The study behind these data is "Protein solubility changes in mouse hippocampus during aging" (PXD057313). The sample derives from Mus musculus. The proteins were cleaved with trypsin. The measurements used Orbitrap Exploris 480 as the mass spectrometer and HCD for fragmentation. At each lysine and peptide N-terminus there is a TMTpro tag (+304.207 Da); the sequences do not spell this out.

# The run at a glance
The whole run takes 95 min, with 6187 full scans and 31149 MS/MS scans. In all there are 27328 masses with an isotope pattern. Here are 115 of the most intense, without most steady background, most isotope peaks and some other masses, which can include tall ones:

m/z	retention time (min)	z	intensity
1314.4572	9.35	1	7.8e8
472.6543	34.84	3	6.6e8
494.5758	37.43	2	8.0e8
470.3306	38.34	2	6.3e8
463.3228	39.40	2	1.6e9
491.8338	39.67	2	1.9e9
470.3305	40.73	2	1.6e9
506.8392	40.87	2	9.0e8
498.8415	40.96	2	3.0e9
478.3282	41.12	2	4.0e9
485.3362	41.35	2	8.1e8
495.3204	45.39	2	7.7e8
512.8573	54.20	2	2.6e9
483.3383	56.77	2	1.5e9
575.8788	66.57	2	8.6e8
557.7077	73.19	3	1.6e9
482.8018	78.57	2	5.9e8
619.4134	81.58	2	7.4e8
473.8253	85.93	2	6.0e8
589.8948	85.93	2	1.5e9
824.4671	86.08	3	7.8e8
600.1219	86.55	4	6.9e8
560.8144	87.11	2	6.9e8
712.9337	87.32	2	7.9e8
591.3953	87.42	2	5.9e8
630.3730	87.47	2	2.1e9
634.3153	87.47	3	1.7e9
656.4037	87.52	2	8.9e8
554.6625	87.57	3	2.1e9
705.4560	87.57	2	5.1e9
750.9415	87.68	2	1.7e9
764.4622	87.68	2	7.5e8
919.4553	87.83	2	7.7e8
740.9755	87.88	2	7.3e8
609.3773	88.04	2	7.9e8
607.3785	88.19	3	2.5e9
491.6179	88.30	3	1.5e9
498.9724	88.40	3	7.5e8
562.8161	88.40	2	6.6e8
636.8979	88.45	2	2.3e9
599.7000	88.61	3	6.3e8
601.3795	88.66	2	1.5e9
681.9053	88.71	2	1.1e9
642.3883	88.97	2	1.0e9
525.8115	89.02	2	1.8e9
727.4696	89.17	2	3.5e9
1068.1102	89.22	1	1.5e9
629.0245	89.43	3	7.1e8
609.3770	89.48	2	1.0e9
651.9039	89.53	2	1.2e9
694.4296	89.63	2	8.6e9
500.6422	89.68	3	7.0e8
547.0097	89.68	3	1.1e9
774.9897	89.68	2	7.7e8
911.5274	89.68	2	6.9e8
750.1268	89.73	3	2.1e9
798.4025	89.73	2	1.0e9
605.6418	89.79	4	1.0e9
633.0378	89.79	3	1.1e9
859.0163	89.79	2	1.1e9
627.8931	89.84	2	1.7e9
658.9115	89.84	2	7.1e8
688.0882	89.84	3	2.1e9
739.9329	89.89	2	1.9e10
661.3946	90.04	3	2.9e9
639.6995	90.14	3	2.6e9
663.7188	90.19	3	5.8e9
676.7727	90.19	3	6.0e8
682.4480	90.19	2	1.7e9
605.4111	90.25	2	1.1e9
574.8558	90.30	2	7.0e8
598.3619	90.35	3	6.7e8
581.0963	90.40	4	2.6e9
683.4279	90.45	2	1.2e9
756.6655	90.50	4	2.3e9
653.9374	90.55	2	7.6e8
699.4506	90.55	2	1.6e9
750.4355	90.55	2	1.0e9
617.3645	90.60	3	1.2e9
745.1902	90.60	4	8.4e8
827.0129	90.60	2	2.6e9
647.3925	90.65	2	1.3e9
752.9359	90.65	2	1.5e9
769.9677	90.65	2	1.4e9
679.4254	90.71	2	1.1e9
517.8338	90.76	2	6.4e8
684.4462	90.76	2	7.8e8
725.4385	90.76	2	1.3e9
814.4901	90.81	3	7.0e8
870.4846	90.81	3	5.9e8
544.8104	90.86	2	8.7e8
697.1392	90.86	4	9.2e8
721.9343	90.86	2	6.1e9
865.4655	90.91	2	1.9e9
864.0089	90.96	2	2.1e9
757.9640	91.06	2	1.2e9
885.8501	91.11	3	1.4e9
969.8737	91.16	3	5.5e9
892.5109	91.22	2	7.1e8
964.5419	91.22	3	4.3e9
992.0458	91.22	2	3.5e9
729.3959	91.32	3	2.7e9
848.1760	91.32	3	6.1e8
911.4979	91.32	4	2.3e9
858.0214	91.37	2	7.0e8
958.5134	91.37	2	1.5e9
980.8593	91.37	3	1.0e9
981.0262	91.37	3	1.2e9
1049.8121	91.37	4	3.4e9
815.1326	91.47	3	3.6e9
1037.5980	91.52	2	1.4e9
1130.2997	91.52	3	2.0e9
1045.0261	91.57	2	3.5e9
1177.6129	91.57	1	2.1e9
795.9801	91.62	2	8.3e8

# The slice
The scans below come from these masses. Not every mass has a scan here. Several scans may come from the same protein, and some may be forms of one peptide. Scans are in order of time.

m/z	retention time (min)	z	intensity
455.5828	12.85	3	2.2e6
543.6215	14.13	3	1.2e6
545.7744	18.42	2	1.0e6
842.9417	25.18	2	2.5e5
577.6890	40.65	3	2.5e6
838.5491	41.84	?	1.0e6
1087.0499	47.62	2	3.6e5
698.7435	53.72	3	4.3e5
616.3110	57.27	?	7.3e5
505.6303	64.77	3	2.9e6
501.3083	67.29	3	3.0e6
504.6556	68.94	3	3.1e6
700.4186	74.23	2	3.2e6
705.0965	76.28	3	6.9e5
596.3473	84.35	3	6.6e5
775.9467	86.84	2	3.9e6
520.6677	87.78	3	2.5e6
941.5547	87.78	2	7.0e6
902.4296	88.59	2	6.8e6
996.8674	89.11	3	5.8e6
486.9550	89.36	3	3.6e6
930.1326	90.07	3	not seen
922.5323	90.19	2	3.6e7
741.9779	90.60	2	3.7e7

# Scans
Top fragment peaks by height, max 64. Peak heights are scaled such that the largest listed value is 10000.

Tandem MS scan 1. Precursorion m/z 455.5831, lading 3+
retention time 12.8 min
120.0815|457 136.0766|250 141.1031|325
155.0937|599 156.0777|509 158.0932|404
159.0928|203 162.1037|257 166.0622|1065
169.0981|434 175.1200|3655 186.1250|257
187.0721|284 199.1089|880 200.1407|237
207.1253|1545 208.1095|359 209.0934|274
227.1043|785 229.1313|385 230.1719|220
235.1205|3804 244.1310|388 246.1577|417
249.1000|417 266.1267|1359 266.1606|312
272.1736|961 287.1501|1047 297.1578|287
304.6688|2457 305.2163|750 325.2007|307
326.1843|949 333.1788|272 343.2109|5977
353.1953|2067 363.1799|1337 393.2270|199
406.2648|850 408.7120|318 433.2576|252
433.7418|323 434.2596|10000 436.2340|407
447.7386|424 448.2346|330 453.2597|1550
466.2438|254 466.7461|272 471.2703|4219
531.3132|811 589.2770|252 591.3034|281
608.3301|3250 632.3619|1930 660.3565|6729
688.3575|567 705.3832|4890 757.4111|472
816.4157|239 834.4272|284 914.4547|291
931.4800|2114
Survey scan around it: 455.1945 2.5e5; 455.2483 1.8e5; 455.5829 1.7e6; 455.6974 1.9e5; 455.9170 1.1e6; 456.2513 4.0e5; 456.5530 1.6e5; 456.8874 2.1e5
Assignment: EPEPHQPAR [near certain]
Protein: EH domain-binding protein 1 (Ehbp1, Q69ZW3)
Peak labels:
175.1200,y1
246.1577,y2
343.2109,y3
471.2703,y4
608.3301,y5
304.6688,y5^2+
705.3832,y6
353.1953,y6^2+
834.4272,y7
931.4800,y8
466.2438,y8^2+
434.2596,b1
531.3132,b2
660.3565,b3
757.4111,b4
447.7386,b5^2+
158.0932,y1-NH3
229.1313,y2-NH3
325.2007,y3-H2O
326.1843,y3-NH3
453.2597,y4-H2O
591.3034,y5-NH3
688.3575,y6-NH3
816.4157,y7-H2O
408.7120,y7-H2O^2+
914.4547,y8-NH3
406.2648,a1
632.3619,a3
141.1031,int(PA-CO)
169.0981,int(PA)
199.1089,int(PE-CO)
207.1253,int(PH-CO)
209.0934,int(PE-H2O)
227.1043,int(PE)
235.1205,int(PH)
266.1267,int(HQ)
297.1578,int(QPA)
363.1799,int(PHQ)
589.2770,int(PEPHQ)
305.2163,whole tag
466.7461,y8^2+ 13C

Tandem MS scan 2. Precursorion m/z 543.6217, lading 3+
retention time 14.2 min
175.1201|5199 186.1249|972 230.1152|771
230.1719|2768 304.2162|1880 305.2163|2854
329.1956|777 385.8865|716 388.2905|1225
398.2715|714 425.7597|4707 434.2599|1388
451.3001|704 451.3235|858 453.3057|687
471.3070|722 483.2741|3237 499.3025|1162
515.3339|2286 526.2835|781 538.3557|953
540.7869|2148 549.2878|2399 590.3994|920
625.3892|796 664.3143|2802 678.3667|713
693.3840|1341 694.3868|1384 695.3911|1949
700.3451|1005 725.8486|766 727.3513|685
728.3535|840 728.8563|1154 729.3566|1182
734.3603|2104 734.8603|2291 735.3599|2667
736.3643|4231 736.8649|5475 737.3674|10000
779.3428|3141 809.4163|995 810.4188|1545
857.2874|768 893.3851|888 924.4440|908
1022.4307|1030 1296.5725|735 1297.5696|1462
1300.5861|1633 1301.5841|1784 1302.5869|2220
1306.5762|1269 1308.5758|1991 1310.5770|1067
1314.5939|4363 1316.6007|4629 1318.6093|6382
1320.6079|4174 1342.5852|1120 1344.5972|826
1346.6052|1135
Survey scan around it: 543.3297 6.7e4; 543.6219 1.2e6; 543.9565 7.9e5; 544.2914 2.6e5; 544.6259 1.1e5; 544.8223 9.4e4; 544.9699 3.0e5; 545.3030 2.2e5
Assignment: EDDDNEKR [near certain]
Protein: Protein CDV3 (Cdv3, Q4VAA2)
Peak labels:
175.1201,y1
304.2162,y2^2+
425.7597,y4^2+
483.2741,y5^2+
540.7869,y6^2+
434.2599,b1
549.2878,b2
664.3143,b3
779.3428,b4
893.3851,b5
1022.4307,b6
590.3994,y2-NH3
305.2163,whole tag

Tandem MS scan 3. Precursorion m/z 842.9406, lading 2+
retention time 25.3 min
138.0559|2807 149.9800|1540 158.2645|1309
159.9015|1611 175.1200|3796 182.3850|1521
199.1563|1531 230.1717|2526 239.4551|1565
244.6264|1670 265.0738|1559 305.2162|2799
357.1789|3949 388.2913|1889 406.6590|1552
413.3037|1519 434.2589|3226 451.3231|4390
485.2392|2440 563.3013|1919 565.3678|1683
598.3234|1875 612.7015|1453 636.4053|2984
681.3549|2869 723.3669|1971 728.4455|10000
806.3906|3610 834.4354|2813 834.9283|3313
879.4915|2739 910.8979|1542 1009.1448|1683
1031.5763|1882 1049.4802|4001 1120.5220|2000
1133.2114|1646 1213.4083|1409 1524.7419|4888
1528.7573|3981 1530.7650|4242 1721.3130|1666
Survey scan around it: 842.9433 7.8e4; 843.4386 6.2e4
Assignment: EEQDNEANK [near certain]
Protein: Broad substrate specificity ATP-binding cassette transporter ABCG2 (Abcg2, Q7TMS5)
Peak labels:
451.3231,y1
565.3678,y2
636.4053,y3
879.4915,y5
434.2589,b1
563.3013,b2
806.3906,b4
1049.4802,b6
1120.5220,b7
834.4354,precursor-NH3^2+
305.2162,whole tag

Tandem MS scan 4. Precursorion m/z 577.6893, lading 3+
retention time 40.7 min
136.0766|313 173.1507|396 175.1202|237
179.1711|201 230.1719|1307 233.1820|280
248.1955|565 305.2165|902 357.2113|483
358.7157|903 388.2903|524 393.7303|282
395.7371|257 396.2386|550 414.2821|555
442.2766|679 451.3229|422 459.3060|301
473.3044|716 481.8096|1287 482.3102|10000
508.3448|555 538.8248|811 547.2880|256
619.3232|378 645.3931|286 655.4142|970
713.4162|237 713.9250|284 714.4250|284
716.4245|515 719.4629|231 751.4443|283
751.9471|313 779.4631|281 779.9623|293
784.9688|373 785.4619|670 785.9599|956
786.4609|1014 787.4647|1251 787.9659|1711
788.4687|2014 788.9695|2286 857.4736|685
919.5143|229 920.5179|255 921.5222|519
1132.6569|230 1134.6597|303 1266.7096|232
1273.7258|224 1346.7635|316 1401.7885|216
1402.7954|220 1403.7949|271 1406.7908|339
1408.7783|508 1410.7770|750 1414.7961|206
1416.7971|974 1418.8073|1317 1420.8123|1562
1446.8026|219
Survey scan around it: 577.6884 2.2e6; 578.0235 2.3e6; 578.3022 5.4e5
Assignment: HKSDFGK [very likely]
Protein: Calreticulin (Calr, P14211)
Peak labels:
451.3229,y1
508.3448,y2
655.4142,y3
857.4736,y5
645.3931,y6^2+
442.2766,b1
538.8248,b4^2+
414.2821,a1
305.2165,whole tag

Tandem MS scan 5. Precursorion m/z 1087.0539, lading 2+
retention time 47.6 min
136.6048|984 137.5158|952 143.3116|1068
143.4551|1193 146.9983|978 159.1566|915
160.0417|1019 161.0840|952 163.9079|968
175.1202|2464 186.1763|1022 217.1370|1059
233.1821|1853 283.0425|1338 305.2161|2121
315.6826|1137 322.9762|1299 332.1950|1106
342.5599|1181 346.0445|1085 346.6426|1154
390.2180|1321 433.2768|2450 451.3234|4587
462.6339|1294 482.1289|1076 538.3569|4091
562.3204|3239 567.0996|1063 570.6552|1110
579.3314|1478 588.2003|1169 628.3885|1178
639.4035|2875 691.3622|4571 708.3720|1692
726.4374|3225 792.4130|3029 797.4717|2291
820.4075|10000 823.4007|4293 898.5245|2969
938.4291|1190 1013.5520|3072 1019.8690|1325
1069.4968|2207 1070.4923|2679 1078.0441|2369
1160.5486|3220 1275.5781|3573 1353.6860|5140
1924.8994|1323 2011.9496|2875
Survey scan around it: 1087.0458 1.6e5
Assignment: QEEEPQDDTASTSK [near certain]
Protein: Nucleolar RNA helicase 2 (Ddx21, Q9JIK5)
Peak labels:
451.3234,y1
538.3569,y2
639.4035,y3
726.4374,y4
797.4717,y5
898.5245,y6
1013.5520,y7
1353.6860,y10
433.2768,b1
562.3204,b2
691.3622,b3
820.4075,b4
1160.5486,b7
1275.5781,b8
792.4130,a4
1078.0441,precursor-H2O^2+
305.2161,whole tag

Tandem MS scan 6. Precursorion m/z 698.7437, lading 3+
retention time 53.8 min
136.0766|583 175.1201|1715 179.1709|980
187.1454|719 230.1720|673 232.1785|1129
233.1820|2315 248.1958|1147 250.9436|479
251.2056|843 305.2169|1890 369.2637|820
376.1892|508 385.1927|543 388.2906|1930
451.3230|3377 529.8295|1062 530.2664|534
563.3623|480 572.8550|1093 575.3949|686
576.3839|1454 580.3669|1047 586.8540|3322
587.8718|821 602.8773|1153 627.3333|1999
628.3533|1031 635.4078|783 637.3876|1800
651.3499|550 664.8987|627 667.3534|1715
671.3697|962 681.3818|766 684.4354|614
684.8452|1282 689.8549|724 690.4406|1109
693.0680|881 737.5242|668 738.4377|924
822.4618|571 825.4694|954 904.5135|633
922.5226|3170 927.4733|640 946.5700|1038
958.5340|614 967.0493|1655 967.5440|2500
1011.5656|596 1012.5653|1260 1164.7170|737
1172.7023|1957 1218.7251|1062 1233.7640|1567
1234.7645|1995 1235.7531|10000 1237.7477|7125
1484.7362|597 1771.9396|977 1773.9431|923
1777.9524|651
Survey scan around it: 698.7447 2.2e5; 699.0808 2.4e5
Assignment: KYGTNPSTGEK [near certain]
Protein: RING-type E3 ubiquitin-protein ligase PPIL2 (Ppil2, Q9D787)
Peak labels:
451.3230,y1
580.3669,y2
637.3876,y3
738.4377,y4
825.4694,y5
922.5226,y6
737.5242,b1
369.2637,b1^2+
529.8295,b4^2+
1172.7023,b5
586.8540,b5^2+
822.4618,b10^2+
904.5135,y6-H2O
693.0680,precursor-NH3^3+
136.0766,immonium Y
305.2169,whole tag

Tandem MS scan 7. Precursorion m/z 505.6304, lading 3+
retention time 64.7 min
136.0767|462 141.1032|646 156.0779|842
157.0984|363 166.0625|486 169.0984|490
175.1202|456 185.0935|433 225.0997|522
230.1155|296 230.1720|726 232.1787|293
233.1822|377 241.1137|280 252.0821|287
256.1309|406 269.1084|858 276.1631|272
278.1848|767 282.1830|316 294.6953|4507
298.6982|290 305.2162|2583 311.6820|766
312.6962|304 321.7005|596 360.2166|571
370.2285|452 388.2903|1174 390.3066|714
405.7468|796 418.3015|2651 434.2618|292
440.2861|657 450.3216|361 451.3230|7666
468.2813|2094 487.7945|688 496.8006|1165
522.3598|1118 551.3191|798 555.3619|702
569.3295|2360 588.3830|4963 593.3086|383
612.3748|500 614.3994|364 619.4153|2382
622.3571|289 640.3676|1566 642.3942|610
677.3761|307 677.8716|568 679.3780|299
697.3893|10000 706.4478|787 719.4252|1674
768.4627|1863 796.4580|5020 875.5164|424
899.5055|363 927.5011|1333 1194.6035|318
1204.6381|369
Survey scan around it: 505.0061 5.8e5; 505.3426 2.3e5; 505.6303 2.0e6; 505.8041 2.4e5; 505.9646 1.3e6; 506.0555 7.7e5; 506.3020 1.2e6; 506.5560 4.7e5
Assignment: YTAGVMHK [near certain]
Protein: Coiled-coil domain-containing protein 85A (Ccdc85a, Q5SP85)
Peak labels:
451.3230,y1
588.3830,y2
294.6953,y2^2+
719.4252,y3
360.2166,y3^2+
875.5164,y5
468.2813,b1
569.3295,b2
640.3676,b3
697.3893,b4
796.4580,b5
927.5011,b6
551.3191,b2-H2O
622.3571,b3-H2O
679.3780,b4-H2O
440.2861,a1
612.3748,a3
768.4627,a5
899.5055,a6
157.0984,int(GV)
230.1155,int(TAG)
241.1137,int(MH-CO)
269.1084,int(MH)
136.0767,immonium Y
305.2162,whole tag

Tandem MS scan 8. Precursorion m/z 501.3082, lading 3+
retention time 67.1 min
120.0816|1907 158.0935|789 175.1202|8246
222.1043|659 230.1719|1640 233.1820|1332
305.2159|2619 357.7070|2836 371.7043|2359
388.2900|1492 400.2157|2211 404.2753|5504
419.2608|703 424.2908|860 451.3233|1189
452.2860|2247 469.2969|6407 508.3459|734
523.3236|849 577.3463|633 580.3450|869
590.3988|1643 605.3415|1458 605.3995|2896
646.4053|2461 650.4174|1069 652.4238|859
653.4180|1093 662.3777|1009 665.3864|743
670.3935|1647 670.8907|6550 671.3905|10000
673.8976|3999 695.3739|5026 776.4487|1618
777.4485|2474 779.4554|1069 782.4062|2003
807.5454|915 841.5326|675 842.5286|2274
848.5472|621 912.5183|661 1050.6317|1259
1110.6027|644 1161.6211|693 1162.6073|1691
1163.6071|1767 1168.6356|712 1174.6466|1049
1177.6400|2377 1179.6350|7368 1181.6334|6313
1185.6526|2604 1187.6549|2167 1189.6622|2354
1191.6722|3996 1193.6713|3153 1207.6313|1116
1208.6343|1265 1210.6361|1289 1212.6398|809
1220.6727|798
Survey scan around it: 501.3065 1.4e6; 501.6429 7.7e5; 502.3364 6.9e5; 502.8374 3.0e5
Assignment: FAGDSLKR [near certain]
Protein: Dystonin (Dst, Q91ZU6)
Peak labels:
175.1202,y1
807.5454,y4
404.2753,y4^2+
1050.6317,y7
452.2860,b1
523.3236,b2
580.3450,b3
695.3739,b4
782.4062,b5
158.0935,y1-NH3
590.3988,y2-NH3
424.2908,a1
120.0816,immonium F
305.2159,whole tag

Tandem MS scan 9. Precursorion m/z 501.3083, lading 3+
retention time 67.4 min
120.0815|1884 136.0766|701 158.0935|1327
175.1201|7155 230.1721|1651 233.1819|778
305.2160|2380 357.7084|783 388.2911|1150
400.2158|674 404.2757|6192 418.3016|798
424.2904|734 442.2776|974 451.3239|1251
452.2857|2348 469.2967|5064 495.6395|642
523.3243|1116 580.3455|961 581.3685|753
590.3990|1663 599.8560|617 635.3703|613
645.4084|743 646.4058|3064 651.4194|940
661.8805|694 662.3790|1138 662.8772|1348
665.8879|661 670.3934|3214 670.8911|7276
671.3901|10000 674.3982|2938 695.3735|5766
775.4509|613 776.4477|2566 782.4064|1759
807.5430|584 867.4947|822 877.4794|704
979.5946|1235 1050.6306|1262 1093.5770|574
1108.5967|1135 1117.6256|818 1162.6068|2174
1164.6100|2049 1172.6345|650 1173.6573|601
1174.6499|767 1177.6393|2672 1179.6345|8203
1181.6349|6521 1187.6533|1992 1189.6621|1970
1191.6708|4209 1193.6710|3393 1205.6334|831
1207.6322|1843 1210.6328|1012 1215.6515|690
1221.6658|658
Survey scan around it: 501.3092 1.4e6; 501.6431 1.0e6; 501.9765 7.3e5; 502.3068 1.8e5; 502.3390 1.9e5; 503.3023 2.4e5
Same precursor as scan 8 and at about the same time. The peaks in common include that scan's b2, b3, b4, b5, y1, y4, y4^2+ and y7.
Assignment: FAGDSLKR [near certain]
Protein: Dystonin (Dst, Q91ZU6)
Peak labels:
175.1201,y1
807.5430,y4
404.2757,y4^2+
979.5946,y6
1050.6306,y7
452.2857,b1
523.3243,b2
580.3455,b3
695.3735,b4
782.4064,b5
158.0935,y1-NH3
590.3990,y2-NH3
877.4794,b6-H2O
424.2904,a1
120.0815,immonium F
305.2160,whole tag

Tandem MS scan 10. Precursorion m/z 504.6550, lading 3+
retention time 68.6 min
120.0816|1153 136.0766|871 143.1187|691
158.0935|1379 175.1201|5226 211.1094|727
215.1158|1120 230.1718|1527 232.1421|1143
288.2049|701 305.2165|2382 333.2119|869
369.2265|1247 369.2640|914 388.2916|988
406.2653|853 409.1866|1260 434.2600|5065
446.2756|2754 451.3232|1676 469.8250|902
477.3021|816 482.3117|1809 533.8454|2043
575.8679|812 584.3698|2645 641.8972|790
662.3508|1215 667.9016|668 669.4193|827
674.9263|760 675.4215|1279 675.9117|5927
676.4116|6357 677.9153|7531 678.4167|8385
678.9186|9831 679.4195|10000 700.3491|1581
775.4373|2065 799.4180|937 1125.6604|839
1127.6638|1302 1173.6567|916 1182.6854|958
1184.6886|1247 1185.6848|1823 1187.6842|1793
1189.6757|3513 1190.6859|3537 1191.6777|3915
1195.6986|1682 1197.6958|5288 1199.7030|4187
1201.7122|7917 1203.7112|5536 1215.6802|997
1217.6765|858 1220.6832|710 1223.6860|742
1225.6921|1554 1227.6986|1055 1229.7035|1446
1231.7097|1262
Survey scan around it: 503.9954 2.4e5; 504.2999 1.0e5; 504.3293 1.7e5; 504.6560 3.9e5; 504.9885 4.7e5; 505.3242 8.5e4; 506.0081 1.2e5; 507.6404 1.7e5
Assignment: KLSETLGR [very likely]
Protein: LIM and senescent cell antigen-like-containing domain protein 1 (Lims1, Q99JW4)
Peak labels:
175.1201,y1
232.1421,y2
446.2756,y4
662.3508,y6
775.4373,y7
369.2640,b1^2+
533.8454,b4^2+
584.3698,b5^2+
669.4193,b7^2+
158.0935,y1-NH3
215.1158,y2-NH3
305.2165,whole tag

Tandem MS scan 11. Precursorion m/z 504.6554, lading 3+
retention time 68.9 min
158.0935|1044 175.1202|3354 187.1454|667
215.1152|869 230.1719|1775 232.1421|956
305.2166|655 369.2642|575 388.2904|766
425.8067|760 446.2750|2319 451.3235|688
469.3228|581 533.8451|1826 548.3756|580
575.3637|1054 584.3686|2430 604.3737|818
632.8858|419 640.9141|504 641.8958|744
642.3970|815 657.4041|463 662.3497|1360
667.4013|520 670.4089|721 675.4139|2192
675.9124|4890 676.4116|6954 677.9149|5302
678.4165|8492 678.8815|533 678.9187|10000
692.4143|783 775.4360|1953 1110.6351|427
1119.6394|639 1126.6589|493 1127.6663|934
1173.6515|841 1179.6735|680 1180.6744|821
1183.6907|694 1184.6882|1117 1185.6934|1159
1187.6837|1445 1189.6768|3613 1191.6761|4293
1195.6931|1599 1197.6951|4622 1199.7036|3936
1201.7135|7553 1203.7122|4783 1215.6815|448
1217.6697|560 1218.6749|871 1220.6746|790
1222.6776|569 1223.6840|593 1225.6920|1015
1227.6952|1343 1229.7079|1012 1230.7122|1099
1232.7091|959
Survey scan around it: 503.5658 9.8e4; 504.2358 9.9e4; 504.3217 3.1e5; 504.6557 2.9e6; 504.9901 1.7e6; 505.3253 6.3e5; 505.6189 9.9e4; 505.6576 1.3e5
The same precursor as scan 10 and at about the same time. Recurring here: scan 10's b1^2+, b4^2+, b5^2+, y1, y2, y4, y6 and y7.
Assignment: KLSETLGR [near certain]
Protein: LIM and senescent cell antigen-like-containing domain protein 1 (Lims1, Q99JW4)
Peak labels:
175.1202,y1
232.1421,y2
446.2750,y4
662.3497,y6
775.4360,y7
369.2642,b1^2+
425.8067,b2^2+
469.3228,b3^2+
533.8451,b4^2+
584.3686,b5^2+
640.9141,b6^2+
158.0935,y1-NH3
215.1152,y2-NH3
575.3637,b5-H2O^2+
305.2166,whole tag

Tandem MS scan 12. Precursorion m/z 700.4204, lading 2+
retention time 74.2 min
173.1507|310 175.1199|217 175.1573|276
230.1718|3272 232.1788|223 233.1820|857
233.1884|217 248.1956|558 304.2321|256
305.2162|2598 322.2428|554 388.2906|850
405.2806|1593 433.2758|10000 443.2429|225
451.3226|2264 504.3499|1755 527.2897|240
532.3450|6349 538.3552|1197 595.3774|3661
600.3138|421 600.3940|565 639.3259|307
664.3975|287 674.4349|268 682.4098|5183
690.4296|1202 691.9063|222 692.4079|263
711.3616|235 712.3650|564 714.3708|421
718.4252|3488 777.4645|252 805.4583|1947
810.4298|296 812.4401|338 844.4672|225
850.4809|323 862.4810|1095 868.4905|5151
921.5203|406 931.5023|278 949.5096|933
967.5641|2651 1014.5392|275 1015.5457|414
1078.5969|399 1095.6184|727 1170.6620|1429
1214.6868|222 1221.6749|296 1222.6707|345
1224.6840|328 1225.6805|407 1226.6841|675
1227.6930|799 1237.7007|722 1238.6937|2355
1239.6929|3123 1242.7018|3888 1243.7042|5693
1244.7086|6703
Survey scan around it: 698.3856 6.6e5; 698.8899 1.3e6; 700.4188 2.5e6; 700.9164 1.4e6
Assignment: QVWSGSK [near certain]
Protein: Protein OS-9 (Os9, Q8K2C7)
Peak labels:
451.3226,y1
538.3552,y2
595.3774,y3
682.4098,y4
868.4905,y5
967.5641,y6
433.2758,b1
532.3450,b2
718.4252,b3
805.4583,b4
862.4810,b5
949.5096,b6
664.3975,y4-H2O
850.4809,y5-H2O
844.4672,b5-H2O
931.5023,b6-H2O
405.2806,a1
504.3499,a2
690.4296,a3
777.4645,a4
921.5203,a6
691.9063,precursor-NH3^2+
305.2162,whole tag
692.4079,precursor-NH3^2+ 13C

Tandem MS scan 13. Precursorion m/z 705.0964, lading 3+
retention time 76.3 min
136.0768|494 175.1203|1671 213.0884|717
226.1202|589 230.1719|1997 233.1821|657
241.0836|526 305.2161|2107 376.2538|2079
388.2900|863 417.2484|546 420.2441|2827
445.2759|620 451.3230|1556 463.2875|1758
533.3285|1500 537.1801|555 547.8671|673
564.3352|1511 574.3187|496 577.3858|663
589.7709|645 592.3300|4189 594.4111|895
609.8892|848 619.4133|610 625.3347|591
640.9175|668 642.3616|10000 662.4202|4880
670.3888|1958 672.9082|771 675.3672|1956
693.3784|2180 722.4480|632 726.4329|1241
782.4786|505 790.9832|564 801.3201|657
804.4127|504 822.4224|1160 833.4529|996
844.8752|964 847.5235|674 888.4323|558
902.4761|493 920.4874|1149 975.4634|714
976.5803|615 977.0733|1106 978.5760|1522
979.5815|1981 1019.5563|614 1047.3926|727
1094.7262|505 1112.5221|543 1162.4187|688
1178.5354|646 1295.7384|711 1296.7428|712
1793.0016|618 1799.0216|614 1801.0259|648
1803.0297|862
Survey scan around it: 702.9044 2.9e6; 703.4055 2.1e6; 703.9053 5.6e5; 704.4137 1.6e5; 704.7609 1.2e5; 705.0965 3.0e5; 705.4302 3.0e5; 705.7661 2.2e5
Assignment: DIHYSVKPNK [near certain]
Protein: Ribosome maturation protein SBDS (Sbds, P70122)
Peak labels:
451.3230,y1
662.4202,y3
1094.7262,y4
547.8671,y4^2+
640.9175,y6^2+
722.4480,y7^2+
790.9832,y8^2+
847.5235,y9^2+
420.2441,b1
533.3285,b2
670.3888,b3
833.4529,b4
920.4874,b5
1019.5563,b6
726.4329,b7^2+
902.4761,b5-H2O
619.4133,int(SVK)
782.4786,int(YSVK)
136.0768,immonium Y
305.2161,whole tag

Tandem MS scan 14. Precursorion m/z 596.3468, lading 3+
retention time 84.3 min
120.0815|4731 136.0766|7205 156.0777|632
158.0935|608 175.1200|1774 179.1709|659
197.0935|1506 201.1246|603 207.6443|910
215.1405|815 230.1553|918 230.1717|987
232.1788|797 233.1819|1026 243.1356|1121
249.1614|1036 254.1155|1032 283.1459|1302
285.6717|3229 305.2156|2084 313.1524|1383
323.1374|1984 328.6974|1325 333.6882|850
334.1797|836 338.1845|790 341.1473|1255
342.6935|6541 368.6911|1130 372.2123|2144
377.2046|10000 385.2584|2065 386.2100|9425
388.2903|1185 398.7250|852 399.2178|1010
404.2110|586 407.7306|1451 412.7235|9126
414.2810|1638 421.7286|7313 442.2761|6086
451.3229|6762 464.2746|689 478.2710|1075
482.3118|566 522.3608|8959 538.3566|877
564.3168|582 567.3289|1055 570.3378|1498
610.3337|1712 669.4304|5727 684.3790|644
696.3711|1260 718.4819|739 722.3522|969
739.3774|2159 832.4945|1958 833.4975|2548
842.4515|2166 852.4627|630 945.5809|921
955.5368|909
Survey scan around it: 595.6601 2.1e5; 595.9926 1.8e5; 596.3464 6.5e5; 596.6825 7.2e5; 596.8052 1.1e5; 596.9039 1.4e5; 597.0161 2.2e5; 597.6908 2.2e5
Assignment: HQNSALYFAK [near certain]
Protein: M-phase phosphoprotein 8 (Mphosph8, Q3TYA6)
Peak labels:
451.3229,y1
522.3608,y2
669.4304,y3
832.4945,y4
945.5809,y5
442.2761,b1
570.3378,b2
285.6717,b2^2+
684.3790,b3
342.6935,b3^2+
386.2100,b4^2+
842.4515,b5
421.7286,b5^2+
955.5368,b6
478.2710,b6^2+
333.6882,b3-H2O^2+
334.1797,b3-NH3^2+
377.2046,b4-H2O^2+
412.7235,b5-H2O^2+
414.2810,a1
120.0815,immonium F
136.0766,immonium Y
305.2156,whole tag

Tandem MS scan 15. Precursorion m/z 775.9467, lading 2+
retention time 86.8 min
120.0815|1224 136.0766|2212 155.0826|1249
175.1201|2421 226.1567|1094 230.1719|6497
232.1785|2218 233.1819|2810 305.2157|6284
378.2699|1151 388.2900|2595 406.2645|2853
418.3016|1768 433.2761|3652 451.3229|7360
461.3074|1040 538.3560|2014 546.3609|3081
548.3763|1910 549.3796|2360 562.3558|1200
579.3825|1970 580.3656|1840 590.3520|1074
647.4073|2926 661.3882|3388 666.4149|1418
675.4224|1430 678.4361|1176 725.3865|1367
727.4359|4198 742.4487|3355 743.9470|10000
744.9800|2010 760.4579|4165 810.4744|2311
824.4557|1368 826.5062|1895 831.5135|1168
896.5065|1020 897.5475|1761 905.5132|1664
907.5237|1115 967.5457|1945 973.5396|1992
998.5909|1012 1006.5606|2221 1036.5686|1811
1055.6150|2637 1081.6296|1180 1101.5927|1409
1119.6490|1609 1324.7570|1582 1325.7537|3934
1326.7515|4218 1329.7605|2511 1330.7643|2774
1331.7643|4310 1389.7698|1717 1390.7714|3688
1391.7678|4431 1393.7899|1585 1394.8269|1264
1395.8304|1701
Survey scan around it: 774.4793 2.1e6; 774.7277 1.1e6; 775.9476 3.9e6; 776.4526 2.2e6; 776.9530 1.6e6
Assignment: TM(+15.99)TAVFEK [near certain]
Protein: Protein phosphatase 1 regulatory subunit 21 (Ppp1r21, Q3TDD9)
Peak labels:
451.3229,y1
580.3656,y2
727.4359,y3
826.5062,y4
897.5475,y5
998.5909,y6
406.2645,b1
725.3865,b4
824.4557,b5
562.3558,y2-H2O
1081.6296,y7-CH4SO
590.3520,b3-CH4SO
661.3882,b4-CH4SO
760.4579,b5-CH4SO
907.5237,b6-CH4SO
1036.5686,b7-CH4SO
378.2699,a1
743.9470,precursor-CH4SO^2+
120.0815,immonium F
305.2157,whole tag

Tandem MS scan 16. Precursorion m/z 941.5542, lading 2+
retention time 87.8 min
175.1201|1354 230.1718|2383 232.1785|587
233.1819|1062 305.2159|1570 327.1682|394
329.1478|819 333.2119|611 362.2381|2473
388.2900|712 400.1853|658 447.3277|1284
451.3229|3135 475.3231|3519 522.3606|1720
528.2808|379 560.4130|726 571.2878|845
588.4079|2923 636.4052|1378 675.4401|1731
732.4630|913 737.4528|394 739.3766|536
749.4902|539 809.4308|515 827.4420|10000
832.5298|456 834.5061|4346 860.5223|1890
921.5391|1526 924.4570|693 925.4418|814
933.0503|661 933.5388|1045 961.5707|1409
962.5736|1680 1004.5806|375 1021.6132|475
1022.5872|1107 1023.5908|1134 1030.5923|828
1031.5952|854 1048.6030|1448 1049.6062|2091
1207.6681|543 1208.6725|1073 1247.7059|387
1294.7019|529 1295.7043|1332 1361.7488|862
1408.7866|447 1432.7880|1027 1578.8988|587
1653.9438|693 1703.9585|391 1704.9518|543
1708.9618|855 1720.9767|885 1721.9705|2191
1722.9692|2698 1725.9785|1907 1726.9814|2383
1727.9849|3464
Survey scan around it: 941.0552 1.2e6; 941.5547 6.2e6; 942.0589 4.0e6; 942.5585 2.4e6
Assignment: GLLSGQTSPTNAK [near certain]
Protein: BLOC-1-related complex subunit 5 (Borcs5, Q9D920)
Peak labels:
451.3229,y1
522.3606,y2
636.4052,y3
737.4528,y4
834.5061,y5
921.5391,y6
1022.5872,y7
1207.6681,y9
1294.7019,y10
362.2381,b1
475.3231,b2
588.4079,b3
675.4401,b4
732.4630,b5
860.5223,b6
961.5707,b7
1048.6030,b8
1004.5806,y7-H2O
1030.5923,b8-H2O
447.3277,a2
560.4130,a3
832.5298,a6
400.1853,int(SPTN)
305.2159,whole tag
962.5736,b7 13C
1023.5908,y7 13C
1031.5952,b8-H2O 13C

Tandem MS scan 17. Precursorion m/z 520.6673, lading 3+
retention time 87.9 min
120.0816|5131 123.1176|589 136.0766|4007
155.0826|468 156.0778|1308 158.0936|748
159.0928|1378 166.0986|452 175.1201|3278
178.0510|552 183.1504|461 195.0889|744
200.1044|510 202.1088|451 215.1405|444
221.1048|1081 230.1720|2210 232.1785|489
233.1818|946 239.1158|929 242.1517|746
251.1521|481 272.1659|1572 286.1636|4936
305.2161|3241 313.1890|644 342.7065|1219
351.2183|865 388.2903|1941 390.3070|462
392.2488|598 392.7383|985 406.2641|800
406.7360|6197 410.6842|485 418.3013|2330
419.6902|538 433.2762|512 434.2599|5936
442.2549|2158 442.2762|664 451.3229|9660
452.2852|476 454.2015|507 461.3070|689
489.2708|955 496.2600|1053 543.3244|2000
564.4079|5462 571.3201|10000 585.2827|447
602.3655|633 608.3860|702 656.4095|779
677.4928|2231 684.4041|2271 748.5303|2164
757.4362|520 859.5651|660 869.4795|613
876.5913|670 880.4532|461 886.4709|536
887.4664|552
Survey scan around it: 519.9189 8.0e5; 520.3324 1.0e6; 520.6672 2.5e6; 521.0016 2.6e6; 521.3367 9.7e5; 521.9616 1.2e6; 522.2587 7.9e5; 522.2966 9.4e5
Assignment: EHIQALLK [near certain]
Protein: Sestrin-2 (Sesn2, P58043)
Peak labels:
451.3229,y1
564.4079,y2
677.4928,y3
748.5303,y4
876.5913,y5
434.2599,b1
571.3201,b2
286.1636,b2^2+
684.4041,b3
342.7065,b3^2+
406.7360,b4^2+
442.2549,b5^2+
859.5651,y5-NH3
406.2641,a1
543.3244,a2
656.4095,a3
200.1044,int(QA)
242.1517,int(IQ)
251.1521,int(HI)
313.1890,int(IQA)
305.2161,whole tag

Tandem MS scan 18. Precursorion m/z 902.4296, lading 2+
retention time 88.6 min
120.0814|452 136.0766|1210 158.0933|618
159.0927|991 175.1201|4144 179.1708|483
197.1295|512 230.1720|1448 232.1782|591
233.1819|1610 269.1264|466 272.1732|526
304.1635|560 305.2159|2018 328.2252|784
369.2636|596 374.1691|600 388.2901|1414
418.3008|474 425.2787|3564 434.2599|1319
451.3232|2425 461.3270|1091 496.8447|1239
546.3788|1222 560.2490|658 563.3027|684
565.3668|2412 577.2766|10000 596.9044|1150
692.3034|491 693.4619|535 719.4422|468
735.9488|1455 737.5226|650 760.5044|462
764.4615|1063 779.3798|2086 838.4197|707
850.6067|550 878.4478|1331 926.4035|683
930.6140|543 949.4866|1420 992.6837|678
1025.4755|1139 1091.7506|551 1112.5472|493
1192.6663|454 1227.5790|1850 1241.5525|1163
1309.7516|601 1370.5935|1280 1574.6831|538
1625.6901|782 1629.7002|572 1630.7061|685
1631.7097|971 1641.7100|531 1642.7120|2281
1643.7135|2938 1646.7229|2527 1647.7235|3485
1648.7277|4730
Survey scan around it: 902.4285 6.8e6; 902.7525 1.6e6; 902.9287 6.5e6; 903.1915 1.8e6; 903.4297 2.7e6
Assignment: EESEVAYDWSER [near certain]
Protein: Dystonin (Dst, Q91ZU6)
Peak labels:
175.1201,y1
304.1635,y2
577.2766,y4
692.3034,y5
926.4035,y7
1025.4755,y8
1241.5525,y10
1370.5935,y11
434.2599,b1
563.3027,b2
779.3798,b4
878.4478,b5
949.4866,b6
1112.5472,b7
1227.5790,b8
158.0933,y1-NH3
374.1691,y3-NH3
560.2490,y4-NH3
136.0766,immonium Y
159.0927,immonium W
305.2159,whole tag

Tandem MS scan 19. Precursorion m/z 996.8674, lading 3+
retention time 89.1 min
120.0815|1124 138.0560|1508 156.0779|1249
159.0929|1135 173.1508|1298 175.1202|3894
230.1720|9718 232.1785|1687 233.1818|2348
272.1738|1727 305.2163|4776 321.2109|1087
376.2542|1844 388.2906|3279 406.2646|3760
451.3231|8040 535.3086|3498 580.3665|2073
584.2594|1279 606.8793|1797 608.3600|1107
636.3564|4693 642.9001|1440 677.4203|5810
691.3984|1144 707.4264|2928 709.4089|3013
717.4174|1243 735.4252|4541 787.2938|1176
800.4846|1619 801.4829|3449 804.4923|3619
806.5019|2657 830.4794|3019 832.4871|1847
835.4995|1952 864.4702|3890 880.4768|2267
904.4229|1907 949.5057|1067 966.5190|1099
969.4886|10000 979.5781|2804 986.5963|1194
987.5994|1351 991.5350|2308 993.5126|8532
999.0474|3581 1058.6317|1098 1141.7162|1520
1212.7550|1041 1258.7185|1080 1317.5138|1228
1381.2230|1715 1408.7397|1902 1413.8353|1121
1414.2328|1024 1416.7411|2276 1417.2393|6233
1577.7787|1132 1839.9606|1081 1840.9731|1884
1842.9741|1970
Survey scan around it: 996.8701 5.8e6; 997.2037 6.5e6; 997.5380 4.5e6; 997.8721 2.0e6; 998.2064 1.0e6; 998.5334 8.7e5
Assignment: TETVEEPLEEDEAAKEEK [near certain]
Protein: Endoplasmin (Hsp90b1, P08113)
Peak labels:
451.3231,y1
580.3665,y2
709.4089,y3
1141.7162,y4
1212.7550,y5
606.8793,y5^2+
406.2646,b1
535.3086,b2
636.3564,b3
735.4252,b4
864.4702,b5
993.5126,b6
691.3984,y3-H2O
717.4174,b4-H2O
608.3600,a3
707.4264,a4
584.2594,int(PLEED)
305.2163,whole tag

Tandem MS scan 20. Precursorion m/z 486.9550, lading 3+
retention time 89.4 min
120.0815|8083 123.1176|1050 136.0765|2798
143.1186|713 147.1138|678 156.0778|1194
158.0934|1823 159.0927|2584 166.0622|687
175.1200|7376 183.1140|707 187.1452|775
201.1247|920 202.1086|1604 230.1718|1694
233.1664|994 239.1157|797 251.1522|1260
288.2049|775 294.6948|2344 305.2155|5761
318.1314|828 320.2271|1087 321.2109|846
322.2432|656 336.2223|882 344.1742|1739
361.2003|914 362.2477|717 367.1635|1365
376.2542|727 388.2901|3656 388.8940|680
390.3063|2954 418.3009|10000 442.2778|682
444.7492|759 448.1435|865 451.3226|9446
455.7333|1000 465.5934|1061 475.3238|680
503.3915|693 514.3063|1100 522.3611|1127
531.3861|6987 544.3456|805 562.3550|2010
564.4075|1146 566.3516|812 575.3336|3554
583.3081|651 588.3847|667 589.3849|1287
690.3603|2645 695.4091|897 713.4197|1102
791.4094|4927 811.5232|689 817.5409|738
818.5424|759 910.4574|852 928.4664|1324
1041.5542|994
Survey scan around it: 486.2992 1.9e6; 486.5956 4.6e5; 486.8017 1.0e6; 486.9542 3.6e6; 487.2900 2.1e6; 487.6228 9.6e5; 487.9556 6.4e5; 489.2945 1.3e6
Assignment: ILHTDTIWR [near certain]
Protein: F-box only protein 31 (Fbxo31, Q3TQF0)
Peak labels:
175.1200,y1
361.2003,y2
575.3336,y4
690.3603,y5
791.4094,y6
928.4664,y7
1041.5542,y8
418.3009,b1
531.3861,b2
158.0934,y1-NH3
344.1742,y2-NH3
910.4574,y7-H2O
455.7333,y7-H2O^2+
390.3063,a1
503.3915,a2
239.1157,int(HT)
251.1522,int(LH)
318.1314,int(TDT)
159.0927,immonium W
305.2155,whole tag

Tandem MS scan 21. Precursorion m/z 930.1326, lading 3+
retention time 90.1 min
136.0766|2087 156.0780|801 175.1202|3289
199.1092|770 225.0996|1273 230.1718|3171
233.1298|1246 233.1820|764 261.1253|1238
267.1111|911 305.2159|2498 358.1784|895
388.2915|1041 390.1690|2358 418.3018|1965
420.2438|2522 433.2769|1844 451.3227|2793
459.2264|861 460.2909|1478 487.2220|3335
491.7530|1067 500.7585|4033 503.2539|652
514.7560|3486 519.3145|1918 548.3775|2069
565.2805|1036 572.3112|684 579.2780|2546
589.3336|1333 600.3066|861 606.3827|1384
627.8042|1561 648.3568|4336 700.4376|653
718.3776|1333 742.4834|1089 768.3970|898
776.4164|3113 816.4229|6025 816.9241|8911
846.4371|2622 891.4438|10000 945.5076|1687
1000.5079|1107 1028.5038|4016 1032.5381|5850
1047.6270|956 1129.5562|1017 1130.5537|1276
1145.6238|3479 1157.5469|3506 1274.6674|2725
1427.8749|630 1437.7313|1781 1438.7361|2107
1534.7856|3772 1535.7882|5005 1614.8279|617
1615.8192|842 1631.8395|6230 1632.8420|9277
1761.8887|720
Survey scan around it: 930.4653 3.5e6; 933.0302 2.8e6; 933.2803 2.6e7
Assignment: DVEQDHEPPYEISVQEEITAR [near certain]
Protein: 4'-phosphopantetheine phosphatase (Pank4, Q80YV4)
Peak labels:
175.1202,y1
460.2909,y4
589.3336,y5
718.3776,y6
846.4371,y7
945.5076,y8
1032.5381,y9
1145.6238,y10
1274.6674,y11
1437.7313,y12
1534.7856,y13
1631.8395,y14
816.4229,y14^2+
420.2438,b1
519.3145,b2
648.3568,b3
776.4164,b4
891.4438,b5
1028.5038,b6
514.7560,b6^2+
1157.5469,b7
579.2780,b7^2+
627.8042,b8^2+
572.3112,y5-NH3
1000.5079,a6
1129.5562,a7
233.1298,int(PY-CO)
261.1253,int(PY)
267.1111,int(HE)
358.1784,int(PPY)
390.1690,int(PYE)
487.2220,int(EPPY)
503.2539,int(PYEI)
600.3066,int(PPYEI)
136.0766,immonium Y
305.2159,whole tag
816.9241,y14^2+ 13C
1130.5537,a7 13C
1438.7361,y12 13C
1535.7882,y13 13C
1632.8420,y14 13C

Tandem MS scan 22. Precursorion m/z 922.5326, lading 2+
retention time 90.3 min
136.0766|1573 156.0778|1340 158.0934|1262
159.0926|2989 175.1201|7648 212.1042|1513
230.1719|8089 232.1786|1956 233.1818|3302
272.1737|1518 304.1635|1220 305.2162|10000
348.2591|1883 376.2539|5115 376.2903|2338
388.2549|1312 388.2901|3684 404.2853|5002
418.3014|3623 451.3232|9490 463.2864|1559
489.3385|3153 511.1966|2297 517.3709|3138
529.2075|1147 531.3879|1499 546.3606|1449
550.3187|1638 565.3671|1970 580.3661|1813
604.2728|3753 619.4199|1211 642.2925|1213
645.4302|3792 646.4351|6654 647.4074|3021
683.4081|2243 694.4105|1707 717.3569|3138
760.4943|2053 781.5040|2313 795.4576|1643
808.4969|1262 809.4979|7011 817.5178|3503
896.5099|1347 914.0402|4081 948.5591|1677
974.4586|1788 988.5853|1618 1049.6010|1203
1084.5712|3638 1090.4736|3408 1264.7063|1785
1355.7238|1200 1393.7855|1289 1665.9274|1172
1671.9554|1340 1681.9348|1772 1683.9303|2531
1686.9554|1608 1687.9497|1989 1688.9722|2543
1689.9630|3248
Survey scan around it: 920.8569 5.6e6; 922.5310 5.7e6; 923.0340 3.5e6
Assignment: ALGTLGMTTNEK [near certain]
Protein: E3 ubiquitin-protein ligase UBR4 (Ubr4, A2AN08)
Peak labels:
451.3232,y1
580.3661,y2
694.4105,y3
795.4576,y4
896.5099,y5
1084.5712,y7
1355.7238,y10
376.2539,b1
489.3385,b2
546.3606,b3
647.4074,b4
760.4943,b5
817.5178,b6
948.5591,b7
1049.6010,b8
1264.7063,b10
348.2591,a1
305.2162,whole tag

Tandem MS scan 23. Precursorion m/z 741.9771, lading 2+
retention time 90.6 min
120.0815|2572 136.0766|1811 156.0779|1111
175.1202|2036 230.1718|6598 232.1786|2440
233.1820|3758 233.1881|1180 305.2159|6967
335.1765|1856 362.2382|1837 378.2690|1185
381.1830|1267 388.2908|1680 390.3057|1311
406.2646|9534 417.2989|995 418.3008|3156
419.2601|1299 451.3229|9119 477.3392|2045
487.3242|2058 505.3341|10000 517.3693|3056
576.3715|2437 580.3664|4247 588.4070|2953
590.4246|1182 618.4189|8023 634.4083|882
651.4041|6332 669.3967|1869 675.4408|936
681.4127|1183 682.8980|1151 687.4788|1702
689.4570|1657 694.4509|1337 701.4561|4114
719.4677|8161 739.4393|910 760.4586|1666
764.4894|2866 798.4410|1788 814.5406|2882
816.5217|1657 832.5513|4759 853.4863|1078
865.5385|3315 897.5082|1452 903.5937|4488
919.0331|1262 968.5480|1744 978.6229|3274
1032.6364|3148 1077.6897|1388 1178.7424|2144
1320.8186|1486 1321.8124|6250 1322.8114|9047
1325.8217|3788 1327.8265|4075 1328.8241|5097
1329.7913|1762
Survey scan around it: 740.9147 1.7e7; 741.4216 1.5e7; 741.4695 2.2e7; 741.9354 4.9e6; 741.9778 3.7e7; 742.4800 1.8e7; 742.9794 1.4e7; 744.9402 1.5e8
Assignment: TVLTLAEK [near certain]
Protein: Janus kinase and microtubule-interacting protein 3 (Jakmip3, Q5DTN8)
Peak labels:
451.3229,y1
580.3664,y2
651.4041,y3
764.4894,y4
865.5385,y5
978.6229,y6
1077.6897,y7
406.2646,b1
505.3341,b2
618.4189,b3
719.4677,b4
832.5513,b5
903.5937,b6
1032.6364,b7
487.3242,b2-H2O
701.4561,b4-H2O
814.5406,b5-H2O
378.2690,a1
477.3392,a2
590.4246,a3
305.2159,whole tag

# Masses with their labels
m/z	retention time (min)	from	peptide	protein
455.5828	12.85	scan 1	EPEPHQPAR	Ehbp1
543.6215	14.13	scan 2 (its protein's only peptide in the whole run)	EDDDNEKR	Cdv3 (rests on one peptide)
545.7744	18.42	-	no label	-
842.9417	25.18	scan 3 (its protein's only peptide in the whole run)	EEQDNEANK	Abcg2 (rests on one peptide)
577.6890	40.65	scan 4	HKSDFGK	Calr
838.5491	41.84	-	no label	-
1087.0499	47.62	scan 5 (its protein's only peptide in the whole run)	QEEEPQDDTASTSK	Ddx21 (rests on one peptide)
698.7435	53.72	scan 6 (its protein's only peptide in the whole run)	KYGTNPSTGEK	Ppil2 (rests on one peptide)
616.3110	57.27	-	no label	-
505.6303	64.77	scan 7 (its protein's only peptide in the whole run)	YTAGVMHK	Ccdc85a (rests on one peptide)
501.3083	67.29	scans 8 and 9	FAGDSLKR	Dst
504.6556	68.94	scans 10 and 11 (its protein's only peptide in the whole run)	KLSETLGR	Lims1 (rests on one peptide)
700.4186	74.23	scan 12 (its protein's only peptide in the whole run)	QVWSGSK	Os9 (rests on one peptide)
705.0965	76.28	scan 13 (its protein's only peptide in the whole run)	DIHYSVKPNK	Sbds (rests on one peptide)
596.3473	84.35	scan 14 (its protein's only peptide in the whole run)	HQNSALYFAK	Mphosph8 (rests on one peptide)
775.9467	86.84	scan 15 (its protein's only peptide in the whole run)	TM(+15.99)TAVFEK	Ppp1r21 (rests on one peptide)
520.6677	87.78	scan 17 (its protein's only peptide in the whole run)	EHIQALLK	Sesn2 (rests on one peptide)
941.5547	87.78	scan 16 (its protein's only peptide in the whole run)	GLLSGQTSPTNAK	Borcs5 (rests on one peptide)
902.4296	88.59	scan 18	EESEVAYDWSER	Dst
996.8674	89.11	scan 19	TETVEEPLEEDEAAKEEK	Hsp90b1
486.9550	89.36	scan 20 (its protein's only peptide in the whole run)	ILHTDTIWR	Fbxo31 (rests on one peptide)
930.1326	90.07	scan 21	DVEQDHEPPYEISVQEEITAR	Pank4
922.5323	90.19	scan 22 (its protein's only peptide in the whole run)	ALGTLGMTTNEK	Ubr4 (rests on one peptide)
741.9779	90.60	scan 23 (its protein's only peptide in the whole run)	TVLTLAEK	Jakmip3 (rests on one peptide)

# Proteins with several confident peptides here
- Scans 8, 9 and 18: 2 peptides of Dystonin (Dst, Q91ZU6). These scans cover residues 719-730 and 1419-1426 of its 7393 residues.